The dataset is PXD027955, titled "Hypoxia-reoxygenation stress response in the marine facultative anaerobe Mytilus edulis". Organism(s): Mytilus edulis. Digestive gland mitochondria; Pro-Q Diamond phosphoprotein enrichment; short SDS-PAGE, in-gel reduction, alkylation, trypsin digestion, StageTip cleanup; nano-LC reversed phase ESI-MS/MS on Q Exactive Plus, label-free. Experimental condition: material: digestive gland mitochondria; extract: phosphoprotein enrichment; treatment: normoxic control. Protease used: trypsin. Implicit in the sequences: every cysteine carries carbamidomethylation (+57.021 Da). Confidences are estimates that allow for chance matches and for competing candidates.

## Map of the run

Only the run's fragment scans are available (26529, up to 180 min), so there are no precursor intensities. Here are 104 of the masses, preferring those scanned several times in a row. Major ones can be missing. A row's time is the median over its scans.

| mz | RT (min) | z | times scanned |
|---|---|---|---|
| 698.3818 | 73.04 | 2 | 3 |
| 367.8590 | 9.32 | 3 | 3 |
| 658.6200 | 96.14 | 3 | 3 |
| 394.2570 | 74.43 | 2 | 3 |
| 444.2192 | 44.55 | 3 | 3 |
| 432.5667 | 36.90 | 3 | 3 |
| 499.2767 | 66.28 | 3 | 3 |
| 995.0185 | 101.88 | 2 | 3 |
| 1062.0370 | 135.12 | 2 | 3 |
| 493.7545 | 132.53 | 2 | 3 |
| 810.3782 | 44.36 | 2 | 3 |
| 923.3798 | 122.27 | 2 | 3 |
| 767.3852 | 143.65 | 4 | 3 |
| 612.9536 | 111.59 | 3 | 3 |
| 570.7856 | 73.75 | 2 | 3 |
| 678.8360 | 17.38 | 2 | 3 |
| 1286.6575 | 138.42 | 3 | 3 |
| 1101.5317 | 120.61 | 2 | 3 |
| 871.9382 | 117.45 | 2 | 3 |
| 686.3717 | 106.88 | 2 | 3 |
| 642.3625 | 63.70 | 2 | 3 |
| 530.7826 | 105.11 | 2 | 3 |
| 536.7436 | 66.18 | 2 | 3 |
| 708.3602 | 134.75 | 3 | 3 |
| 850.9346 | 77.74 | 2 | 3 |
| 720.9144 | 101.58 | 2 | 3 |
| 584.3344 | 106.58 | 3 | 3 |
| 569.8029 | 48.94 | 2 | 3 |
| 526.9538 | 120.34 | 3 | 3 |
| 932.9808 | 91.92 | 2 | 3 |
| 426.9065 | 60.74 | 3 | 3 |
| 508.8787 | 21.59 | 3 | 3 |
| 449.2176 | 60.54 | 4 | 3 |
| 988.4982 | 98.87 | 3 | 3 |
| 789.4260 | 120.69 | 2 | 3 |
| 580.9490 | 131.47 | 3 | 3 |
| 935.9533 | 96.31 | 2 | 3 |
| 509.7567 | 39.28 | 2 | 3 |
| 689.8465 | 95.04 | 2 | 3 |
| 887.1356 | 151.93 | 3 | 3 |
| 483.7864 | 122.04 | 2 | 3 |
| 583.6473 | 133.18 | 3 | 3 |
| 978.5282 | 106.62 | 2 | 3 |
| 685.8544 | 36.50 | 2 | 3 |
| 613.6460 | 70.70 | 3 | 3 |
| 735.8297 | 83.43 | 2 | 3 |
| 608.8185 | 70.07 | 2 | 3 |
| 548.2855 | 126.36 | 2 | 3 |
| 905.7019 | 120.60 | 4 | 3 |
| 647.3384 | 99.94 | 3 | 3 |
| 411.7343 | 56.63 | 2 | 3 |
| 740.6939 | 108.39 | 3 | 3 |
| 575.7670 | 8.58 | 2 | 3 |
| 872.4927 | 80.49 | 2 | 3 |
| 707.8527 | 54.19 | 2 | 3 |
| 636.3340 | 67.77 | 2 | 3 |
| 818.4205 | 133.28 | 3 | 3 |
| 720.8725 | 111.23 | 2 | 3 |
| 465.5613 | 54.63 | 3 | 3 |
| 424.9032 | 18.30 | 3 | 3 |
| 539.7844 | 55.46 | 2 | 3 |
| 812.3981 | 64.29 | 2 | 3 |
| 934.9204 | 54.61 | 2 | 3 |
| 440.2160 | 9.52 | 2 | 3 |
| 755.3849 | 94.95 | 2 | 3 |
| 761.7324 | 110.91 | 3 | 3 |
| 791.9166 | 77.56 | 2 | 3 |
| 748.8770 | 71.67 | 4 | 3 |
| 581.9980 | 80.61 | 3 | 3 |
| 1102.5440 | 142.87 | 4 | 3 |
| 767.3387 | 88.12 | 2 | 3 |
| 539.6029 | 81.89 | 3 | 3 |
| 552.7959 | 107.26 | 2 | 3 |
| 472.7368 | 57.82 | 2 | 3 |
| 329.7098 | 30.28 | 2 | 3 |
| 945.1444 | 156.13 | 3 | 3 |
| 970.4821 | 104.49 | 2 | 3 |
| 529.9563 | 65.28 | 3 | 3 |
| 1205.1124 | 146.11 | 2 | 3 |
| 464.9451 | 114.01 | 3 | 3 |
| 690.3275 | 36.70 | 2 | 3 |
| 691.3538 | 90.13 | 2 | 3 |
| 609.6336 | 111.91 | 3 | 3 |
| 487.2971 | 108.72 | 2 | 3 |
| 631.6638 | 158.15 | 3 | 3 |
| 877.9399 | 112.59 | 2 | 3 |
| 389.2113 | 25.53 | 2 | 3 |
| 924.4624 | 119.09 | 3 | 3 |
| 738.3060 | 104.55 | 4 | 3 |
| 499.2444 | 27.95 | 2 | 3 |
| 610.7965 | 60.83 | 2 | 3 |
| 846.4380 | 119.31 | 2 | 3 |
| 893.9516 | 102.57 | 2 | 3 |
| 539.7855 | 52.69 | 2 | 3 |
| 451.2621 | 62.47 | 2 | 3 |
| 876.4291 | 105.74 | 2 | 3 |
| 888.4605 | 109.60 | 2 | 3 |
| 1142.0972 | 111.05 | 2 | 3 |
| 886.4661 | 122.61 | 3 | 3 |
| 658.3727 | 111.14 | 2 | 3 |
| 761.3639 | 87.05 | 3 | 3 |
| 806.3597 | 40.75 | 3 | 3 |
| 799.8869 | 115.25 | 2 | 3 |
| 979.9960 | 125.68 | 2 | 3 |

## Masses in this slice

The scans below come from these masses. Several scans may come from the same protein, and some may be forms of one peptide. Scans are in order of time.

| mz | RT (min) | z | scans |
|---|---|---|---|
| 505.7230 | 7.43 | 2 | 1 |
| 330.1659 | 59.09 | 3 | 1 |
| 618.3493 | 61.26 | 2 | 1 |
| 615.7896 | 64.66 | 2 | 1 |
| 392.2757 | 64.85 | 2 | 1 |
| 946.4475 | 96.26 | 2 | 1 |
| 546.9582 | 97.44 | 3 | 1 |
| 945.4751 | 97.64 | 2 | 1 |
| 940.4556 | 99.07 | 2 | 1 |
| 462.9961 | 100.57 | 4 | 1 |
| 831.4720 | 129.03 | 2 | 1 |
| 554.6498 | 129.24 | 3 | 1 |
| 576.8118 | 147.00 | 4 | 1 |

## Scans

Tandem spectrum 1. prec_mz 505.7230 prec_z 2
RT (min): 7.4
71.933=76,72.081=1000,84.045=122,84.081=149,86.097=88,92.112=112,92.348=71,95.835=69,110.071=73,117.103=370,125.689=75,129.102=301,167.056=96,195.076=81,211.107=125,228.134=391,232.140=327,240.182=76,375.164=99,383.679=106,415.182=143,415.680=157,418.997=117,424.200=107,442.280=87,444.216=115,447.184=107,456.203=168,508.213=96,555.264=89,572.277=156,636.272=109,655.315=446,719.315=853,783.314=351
Sequences that fit:
* VQM[Oxidation]QM[Oxidation]EGR, almost certain
Ion assignments: 232.140 y2, 508.213 y4, 636.272 y5, 783.314 y6, 228.134 b2, 375.164 b3, 444.216 y4-CH4SO, 572.277 y5-CH4SO, 719.315 y6-CH4SO, 447.184 y7-H2O^2+, 211.107 b2-NH3, 72.081 imm. V, 84.045 imm. E-H2O

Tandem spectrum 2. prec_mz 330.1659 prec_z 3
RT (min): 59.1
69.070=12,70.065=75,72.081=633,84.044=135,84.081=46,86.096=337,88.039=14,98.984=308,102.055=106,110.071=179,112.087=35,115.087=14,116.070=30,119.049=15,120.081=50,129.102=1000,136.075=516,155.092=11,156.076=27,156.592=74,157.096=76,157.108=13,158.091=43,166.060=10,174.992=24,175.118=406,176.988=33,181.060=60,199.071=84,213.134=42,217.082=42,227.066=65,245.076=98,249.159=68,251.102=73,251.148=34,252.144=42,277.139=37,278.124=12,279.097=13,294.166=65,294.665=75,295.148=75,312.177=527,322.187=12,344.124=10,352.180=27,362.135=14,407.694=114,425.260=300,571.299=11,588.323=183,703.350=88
Sequences that fit:
* GVEDYIHR, almost certain
Ion assignments: 175.118 y1, 312.177 y2, 156.592 y2^2+, 425.260 y3, 213.134 y3^2+, 588.323 y4, 294.665 y4^2+, 703.350 y5, 352.180 y5^2+, 157.096 b2, 157.108 y1-H2O, 158.091 y1-NH3, 294.166 y2-H2O, 295.148 y2-NH3, 571.299 y4-NH3, 129.102 a2, 217.082 internal ED-CO, 227.066 internal ED-H2O, 245.076 internal ED, 251.102 internal DY-CO, 251.148 internal IH, 279.097 internal DY, 72.081 imm. V, 84.044 imm. E-H2O, 86.096 imm. L/I, 88.039 imm. D, 102.055 imm. E, 110.071 imm. H, 112.087 imm. R-NH3, 136.075 imm. Y

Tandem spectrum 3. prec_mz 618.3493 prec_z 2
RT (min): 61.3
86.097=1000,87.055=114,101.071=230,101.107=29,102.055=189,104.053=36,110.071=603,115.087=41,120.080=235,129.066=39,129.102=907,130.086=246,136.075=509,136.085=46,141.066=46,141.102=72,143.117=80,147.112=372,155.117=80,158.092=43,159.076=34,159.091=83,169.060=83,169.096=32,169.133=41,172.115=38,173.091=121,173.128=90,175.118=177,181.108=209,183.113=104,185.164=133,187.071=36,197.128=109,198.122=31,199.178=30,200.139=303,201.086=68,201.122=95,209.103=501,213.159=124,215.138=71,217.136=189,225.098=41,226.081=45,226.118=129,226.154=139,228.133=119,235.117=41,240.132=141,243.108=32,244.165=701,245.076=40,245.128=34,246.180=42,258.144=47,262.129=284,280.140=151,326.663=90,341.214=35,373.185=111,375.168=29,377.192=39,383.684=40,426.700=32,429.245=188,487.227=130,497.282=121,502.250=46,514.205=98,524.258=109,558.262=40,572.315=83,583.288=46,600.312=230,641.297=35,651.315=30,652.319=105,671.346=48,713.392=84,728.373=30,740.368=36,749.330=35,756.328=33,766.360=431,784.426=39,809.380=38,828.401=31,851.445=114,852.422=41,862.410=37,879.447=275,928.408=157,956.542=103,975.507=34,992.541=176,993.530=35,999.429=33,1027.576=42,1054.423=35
Sequences that fit:
* HAAPFQNIIPK, almost certain
Ion assignments: 147.112 y1, 244.165 y2, 209.103 b2, 280.140 b3, 377.192 b4, 524.258 b5, 652.319 b6, 326.663 b6^2+, 766.360 b7, 383.684 b7^2+, 879.447 b8, 129.102 y1-H2O, 130.086 y1-NH3, 226.154 y2-H2O, 262.129 b3-H2O, 749.330 b7-NH3, 375.168 b7-NH3^2+, 862.410 b8-NH3, 975.507 b9-NH3, 181.108 a2, 851.445 a8, 141.102 internal AP-CO, 169.096 internal AP, 200.139 internal NI-CO, 228.133 internal NI, 240.132 internal AAP, 243.108 internal QN, 245.128 internal PF, 341.214 internal NII, 373.185 internal PFQ, 487.227 internal PFQN, 600.312 internal PFQNI, 713.392 internal PFQNII, 86.097 imm. L/I, 87.055 imm. N, 101.071 imm. Q, 101.107 imm. K, 110.071 imm. H, 120.080 imm. F

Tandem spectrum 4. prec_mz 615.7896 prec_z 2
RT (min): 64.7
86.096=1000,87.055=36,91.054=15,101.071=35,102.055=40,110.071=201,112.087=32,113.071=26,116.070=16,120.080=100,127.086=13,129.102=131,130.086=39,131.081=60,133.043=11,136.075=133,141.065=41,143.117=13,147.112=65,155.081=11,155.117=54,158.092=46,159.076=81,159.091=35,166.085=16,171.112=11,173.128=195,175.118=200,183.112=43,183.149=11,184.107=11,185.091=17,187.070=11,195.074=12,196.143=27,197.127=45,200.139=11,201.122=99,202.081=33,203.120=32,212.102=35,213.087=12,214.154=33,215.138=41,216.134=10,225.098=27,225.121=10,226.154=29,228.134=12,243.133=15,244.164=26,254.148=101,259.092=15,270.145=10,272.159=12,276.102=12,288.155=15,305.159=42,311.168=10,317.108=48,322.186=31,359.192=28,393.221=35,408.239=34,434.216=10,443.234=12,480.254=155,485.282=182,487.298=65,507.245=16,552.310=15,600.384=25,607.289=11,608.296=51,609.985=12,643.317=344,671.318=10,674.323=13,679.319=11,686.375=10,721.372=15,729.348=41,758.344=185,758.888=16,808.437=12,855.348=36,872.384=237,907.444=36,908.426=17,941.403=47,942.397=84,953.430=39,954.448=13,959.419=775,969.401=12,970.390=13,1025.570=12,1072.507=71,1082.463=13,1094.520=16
Sequences that fit:
* ASISNDYSAFR, almost certain
Ion assignments: 175.118 y1, 322.186 y2, 393.221 y3, 480.254 y4, 643.317 y5, 758.344 y6, 872.384 y7, 959.419 y8, 1072.507 y9, 159.076 b2, 272.159 b3, 359.192 b4, 158.092 y1-NH3, 305.159 y2-NH3, 941.403 y8-H2O, 942.397 y8-NH3, 141.065 b2-H2O, 254.148 b3-H2O, 131.081 a2, 244.164 a3, 173.128 internal SI-CO, 183.112 internal SI-H2O, 201.122 internal SI, 202.081 internal SN, 270.145 internal SIS-H2O, 288.155 internal SIS, 317.108 internal SND, 86.096 imm. L/I, 87.055 imm. N, 112.087 imm. R-NH3, 120.080 imm. F, 136.075 imm. Y

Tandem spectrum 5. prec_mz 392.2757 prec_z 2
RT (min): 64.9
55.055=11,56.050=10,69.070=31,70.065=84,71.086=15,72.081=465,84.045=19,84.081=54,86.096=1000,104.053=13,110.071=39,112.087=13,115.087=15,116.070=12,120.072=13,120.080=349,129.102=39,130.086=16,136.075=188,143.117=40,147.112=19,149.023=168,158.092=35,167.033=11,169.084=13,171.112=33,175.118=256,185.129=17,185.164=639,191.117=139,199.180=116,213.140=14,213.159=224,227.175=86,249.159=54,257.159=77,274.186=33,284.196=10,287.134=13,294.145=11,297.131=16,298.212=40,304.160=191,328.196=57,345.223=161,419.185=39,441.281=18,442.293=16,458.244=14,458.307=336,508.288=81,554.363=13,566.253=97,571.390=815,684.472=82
Sequences that fit:
* VIILAVR, highly likely
Ion assignments: 175.118 y1, 274.186 y2, 345.223 y3, 458.307 y4, 571.390 y5, 684.472 y6, 213.159 b2, 158.092 y1-NH3, 257.159 y2-NH3, 328.196 y3-NH3, 441.281 y4-NH3, 554.363 y5-NH3, 185.164 a2, 143.117 internal AV-CO, 171.112 internal AV, 185.129 internal LA, 199.180 internal II-CO, 227.175 internal II, 284.196 internal LAV, 298.212 internal ILA, 72.081 imm. V, 86.096 imm. L/I, 112.087 imm. R-NH3

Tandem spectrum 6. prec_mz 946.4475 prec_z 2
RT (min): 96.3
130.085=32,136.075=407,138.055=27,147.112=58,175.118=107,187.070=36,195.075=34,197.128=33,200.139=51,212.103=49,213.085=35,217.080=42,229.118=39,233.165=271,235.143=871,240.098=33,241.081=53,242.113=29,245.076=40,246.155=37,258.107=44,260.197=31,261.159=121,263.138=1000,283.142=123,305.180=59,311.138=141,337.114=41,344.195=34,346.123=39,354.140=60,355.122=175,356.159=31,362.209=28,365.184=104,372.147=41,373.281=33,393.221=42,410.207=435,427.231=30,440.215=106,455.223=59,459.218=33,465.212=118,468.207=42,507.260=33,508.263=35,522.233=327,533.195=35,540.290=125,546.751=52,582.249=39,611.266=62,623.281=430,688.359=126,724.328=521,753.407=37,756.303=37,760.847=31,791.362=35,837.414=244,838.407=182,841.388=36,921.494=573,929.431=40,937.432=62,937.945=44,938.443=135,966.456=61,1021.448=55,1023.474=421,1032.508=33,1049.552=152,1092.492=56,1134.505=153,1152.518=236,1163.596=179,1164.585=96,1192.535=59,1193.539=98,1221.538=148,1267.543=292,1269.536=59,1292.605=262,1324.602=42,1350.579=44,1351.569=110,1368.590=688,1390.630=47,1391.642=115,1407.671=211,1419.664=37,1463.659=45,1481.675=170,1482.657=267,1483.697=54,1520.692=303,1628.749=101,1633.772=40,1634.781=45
Sequences that fit:
* QENIDENQPANVFFAR, almost certain
Ion assignments: 175.118 y1, 246.155 y2, 393.221 y3, 540.290 y4, 753.407 y6, 921.494 y8, 1049.552 y9, 1163.596 y10, 1407.671 y12, 1634.781 y14, 258.107 b2, 372.147 b3, 1032.508 y9-NH3, 1390.630 y12-NH3, 240.098 b2-H2O, 241.081 b2-NH3, 354.140 b3-H2O, 355.122 b3-NH3, 468.207 b4-NH3, 582.249 b5-H2O, 1481.675 b13-H2O, 1482.657 b13-NH3, 1628.749 b14-H2O, 937.432 p-H2O^2+, 937.945 p-NH3^2+, 283.142 internal PAN
Likely interfering peptide: VYFITDEGELTTGCSAK, charge 2, m/z 945.94; its peaks: 147.112 y1, 263.138 b2, 305.180 y3, 410.207 b3, 465.212 y4, 522.233 y5, 623.281 y6, 724.328 y7, 837.414 y8, 966.456 y9, 1023.474 y10, 1152.518 y11, 1267.543 y12, 1368.590 y13

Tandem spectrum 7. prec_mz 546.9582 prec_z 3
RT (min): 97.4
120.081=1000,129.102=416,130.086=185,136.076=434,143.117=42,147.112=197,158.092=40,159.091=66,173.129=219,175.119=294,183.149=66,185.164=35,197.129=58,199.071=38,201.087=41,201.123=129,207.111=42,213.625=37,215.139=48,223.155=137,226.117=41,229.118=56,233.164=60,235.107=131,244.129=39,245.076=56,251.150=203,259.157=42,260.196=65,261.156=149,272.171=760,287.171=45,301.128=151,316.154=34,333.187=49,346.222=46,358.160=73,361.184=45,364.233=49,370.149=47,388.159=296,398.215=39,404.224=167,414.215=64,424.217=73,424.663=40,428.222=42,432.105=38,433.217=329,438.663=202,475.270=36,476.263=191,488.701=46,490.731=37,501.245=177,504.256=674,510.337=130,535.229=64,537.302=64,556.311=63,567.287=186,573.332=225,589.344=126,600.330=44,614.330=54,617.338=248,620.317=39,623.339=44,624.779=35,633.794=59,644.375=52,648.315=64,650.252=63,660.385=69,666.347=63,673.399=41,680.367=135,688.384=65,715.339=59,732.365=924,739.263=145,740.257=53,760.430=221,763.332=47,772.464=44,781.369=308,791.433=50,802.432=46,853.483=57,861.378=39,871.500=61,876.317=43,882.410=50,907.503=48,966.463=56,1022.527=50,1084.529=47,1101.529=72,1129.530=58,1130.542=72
Sequences that fit:
* RFEALDFSYHILK, almost certain
Ion assignments: 147.112 y1, 260.196 y2, 510.337 y4, 673.399 y5, 760.430 y6, 907.503 y7, 1022.527 y8, 433.217 b3, 504.256 b4, 617.338 b5, 732.365 b6, 966.463 b8, 1129.530 b9, 633.794 b10^2+, 129.102 y1-H2O, 130.086 y1-NH3, 715.339 b6-NH3, 589.344 a5, 1101.529 a9, 364.233 internal HIL, 370.149 internal SYH-H2O, 388.159 internal SYH, 414.215 internal YHI, 501.245 internal SYHI, 535.229 internal FSYH, 120.081 imm. F, 136.076 imm. Y, 1130.542 b9 iso1

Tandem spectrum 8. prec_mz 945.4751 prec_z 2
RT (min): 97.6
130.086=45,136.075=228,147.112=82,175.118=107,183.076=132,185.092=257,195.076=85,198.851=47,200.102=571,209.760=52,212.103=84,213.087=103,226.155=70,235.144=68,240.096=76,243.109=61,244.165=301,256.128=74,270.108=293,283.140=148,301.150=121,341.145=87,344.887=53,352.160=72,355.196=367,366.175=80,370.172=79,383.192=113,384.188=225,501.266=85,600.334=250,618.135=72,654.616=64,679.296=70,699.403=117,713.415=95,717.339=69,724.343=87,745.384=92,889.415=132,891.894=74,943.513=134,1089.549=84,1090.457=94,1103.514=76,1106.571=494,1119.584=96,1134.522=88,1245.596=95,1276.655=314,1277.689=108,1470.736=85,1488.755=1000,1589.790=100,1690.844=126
Sequences that fit:
* AQTTPDGIYTEIVEQPK, almost certain
Ion assignments: 147.112 y1, 244.165 y2, 501.266 y4, 600.334 y5, 713.415 y6, 943.513 y8, 1106.571 y9, 1488.755 y13, 1589.790 y14, 1690.844 y15, 200.102 b2, 301.150 b3, 130.086 y1-NH3, 226.155 y2-H2O, 355.196 y3-NH3, 1089.549 y9-NH3, 1470.736 y13-H2O, 183.076 b2-NH3, 283.140 b3-H2O, 384.188 b4-H2O, 185.092 internal PD-CO, 213.087 internal PD, 270.108 internal PDG, 383.192 internal PDGI, 136.075 imm. Y

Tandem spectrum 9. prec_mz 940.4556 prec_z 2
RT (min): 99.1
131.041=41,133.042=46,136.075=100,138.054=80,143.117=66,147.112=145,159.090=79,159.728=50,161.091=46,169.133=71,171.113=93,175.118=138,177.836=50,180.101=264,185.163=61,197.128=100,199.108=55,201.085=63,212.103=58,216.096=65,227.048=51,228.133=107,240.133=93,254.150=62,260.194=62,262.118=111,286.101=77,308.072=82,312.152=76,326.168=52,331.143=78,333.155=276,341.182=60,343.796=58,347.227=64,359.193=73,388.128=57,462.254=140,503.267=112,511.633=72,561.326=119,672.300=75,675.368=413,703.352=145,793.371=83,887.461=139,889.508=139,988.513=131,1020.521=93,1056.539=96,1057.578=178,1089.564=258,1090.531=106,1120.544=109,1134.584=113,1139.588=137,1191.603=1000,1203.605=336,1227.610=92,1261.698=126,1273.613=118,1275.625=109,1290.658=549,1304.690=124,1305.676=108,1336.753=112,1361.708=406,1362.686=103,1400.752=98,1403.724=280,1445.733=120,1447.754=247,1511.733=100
Sequences that fit:
* TSDNTGIGNMTINVDSLK, almost certain
Ion assignments: 147.112 y1, 260.194 y2, 347.227 y3, 462.254 y4, 561.326 y5, 675.368 y6, 889.508 y8, 1020.521 y9, 1134.584 y10, 1191.603 y11, 1304.690 y12, 1361.708 y13, 1445.733 y14-NH3, 286.101 b3-H2O, 161.091 a2, 228.133 internal GIG

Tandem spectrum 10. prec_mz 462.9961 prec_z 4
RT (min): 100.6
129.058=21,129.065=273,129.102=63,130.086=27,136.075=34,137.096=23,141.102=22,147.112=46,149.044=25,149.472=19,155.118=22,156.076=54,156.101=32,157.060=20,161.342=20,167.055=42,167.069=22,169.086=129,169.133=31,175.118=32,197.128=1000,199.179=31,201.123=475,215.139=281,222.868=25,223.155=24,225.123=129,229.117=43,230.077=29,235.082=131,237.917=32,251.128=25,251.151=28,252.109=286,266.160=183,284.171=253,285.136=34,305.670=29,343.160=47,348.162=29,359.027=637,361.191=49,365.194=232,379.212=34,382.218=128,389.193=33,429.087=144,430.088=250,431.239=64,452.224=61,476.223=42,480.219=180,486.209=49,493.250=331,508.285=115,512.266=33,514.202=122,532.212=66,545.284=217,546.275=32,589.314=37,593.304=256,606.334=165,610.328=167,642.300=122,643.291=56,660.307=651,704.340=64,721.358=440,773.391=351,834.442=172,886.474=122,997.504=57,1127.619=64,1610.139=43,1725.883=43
Sequences that fit:
* EIDINHLQIIDNFHK, almost certain
Ion assignments: 147.112 y1, 284.171 y2, 431.239 y3, 545.284 y4, 660.307 y5, 773.391 y6, 886.474 y7, 1127.619 y9, 129.102 y1-H2O, 130.086 y1-NH3, 266.160 y2-H2O, 642.300 y5-H2O, 997.504 y8-NH3, 225.123 b2-H2O, 704.340 b6-H2O, 215.139 a2, 343.160 internal DIN, 365.194 internal INH, 480.219 internal DINH, 493.250 internal NHLQ, 514.202 internal DNFH

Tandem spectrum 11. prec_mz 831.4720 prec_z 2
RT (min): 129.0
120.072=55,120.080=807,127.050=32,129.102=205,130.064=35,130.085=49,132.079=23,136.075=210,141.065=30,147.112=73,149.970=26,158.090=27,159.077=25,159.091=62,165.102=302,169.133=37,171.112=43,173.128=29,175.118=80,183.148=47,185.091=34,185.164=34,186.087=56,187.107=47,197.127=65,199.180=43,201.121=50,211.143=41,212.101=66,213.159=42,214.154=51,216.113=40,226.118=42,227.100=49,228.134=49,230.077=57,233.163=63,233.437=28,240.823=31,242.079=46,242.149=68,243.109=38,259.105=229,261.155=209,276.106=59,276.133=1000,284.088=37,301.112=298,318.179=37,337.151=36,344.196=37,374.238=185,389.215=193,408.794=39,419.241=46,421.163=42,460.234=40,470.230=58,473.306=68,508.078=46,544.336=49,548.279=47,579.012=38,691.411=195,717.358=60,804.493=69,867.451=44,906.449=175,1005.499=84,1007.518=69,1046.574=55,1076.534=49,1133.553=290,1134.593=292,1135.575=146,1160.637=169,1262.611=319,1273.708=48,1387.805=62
Sequences that fit:
* FQILNNQIFAVLNK, almost certain
Ion assignments: 147.112 y1, 261.155 y2, 374.238 y3, 473.306 y4, 691.411 y6, 804.493 y7, 1160.637 y10, 276.133 b2, 389.215 b3, 129.102 y1-H2O, 130.085 y1-NH3, 259.105 b2-NH3, 171.112 internal AV, 185.164 internal VL-CO, 213.159 internal VL, 214.154 internal QI-CO, 228.134 internal LN, 242.149 internal QI, 243.109 internal NQ, 318.179 internal FAV, 470.230 internal LNNQ, 120.080 imm. F

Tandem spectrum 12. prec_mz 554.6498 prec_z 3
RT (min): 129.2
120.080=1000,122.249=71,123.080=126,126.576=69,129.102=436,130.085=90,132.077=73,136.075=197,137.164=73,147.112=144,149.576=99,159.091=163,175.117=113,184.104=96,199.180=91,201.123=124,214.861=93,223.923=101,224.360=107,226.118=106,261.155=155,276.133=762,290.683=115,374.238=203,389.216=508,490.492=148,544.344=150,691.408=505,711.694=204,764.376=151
The same neutral mass as scan 11, at another charge and at about the same time. Shared peaks include scan 11's b2, b3, y1, y2, y3 and y6.
Sequences that fit:
* FQILNNQIFAVLNK, almost certain
Ion assignments: 147.112 y1, 261.155 y2, 374.238 y3, 544.344 y5, 691.408 y6, 276.133 b2, 389.216 b3, 129.102 y1-H2O, 130.085 y1-NH3, 120.080 imm. F

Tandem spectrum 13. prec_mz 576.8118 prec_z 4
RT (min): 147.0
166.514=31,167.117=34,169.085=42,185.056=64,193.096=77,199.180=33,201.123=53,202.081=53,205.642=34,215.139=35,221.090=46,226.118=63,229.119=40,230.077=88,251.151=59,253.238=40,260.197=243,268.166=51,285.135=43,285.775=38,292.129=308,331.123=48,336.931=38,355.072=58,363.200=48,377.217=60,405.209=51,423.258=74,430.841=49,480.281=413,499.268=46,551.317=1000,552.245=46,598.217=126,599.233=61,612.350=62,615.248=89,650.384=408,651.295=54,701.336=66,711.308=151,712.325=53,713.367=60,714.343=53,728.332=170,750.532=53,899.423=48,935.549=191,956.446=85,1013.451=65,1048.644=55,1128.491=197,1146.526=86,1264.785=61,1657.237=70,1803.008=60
Sequences that fit:
* DNTFHLLDGDKIATLVAGYLK, almost certain
Ion assignments: 260.197 y2, 423.258 y3, 480.281 y4, 551.317 y5, 650.384 y6, 935.549 y9, 1048.644 y10, 230.077 b2, 331.123 b3, 615.248 b5, 728.332 b6, 956.446 b8, 1013.451 b9, 1128.491 b10, 598.217 b5-NH3, 711.308 b6-NH3, 202.081 a2, 193.096 internal GY-CO, 201.123 internal LD-CO, 215.139 internal TL, 221.090 internal GY, 229.119 internal LD, 251.151 internal HL, 285.135 internal FH, 292.129 internal AGY, 405.209 internal AGYL

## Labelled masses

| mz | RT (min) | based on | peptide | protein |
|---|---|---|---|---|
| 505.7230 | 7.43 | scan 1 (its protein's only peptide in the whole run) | VQM[Oxidation]QM[Oxidation]EGR | SLC25A27 (A0A8S3UQE6) (rests on one peptide) |
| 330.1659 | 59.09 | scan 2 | GVEDYIHR | RNA helicase (A0A8S3SL76) |
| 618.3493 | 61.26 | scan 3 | HAAPFQNIIPK | CYFIP (A0A8S3QUP6) |
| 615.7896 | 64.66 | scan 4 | ASISNDYSAFR | a variant or close relative of CYFIP (A0A8S3QUP6) |
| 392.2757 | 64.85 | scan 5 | VIILAVR | CYFIP (A0A8S3QUP6) |
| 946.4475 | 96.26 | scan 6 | QENIDENQPANVFFAR | Phosphoacetylglucosamine mutase (A0A8S3VCR9) |
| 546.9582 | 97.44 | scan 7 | RFEALDFSYHILK | CYFIP (A0A8S3QUP6) |
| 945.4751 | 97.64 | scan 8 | AQTTPDGIYTEIVEQPK | REL (A0A8S3PVQ6) |
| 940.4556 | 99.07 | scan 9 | TSDNTGIGNMTINVDSLK | REL (A0A8S3PVQ6) |
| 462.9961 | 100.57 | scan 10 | EIDINHLQIIDNFHK | CYFIP (A0A8S3QUP6) |
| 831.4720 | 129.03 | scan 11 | FQILNNQIFAVLNK | CYFIP (A0A8S3QUP6) |
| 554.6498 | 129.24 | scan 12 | FQILNNQIFAVLNK | CYFIP (A0A8S3QUP6) |
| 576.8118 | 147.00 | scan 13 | DNTFHLLDGDKIATLVAGYLK | Phosphoacetylglucosamine mutase (A0A8S3VCR9) |

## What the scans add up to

- Scans 3, 4, 5, 7, 10, 11 and 12: 6 peptides of CYFIP (MEDL_13095, A0A8S3QUP6) or of its close relatives.
- Scans 6 and 13: 2 peptides of Phosphoacetylglucosamine mutase (MEDL_64208, A0A8S3VCR9). These scans cover residues 164-179 and 340-360 of its 591 residues.
- Scans 8 and 9: 2 peptides of REL (MEDL_2397, A0A8S3PVQ6). These scans cover residues 85-101 and 450-467 of its 597 residues.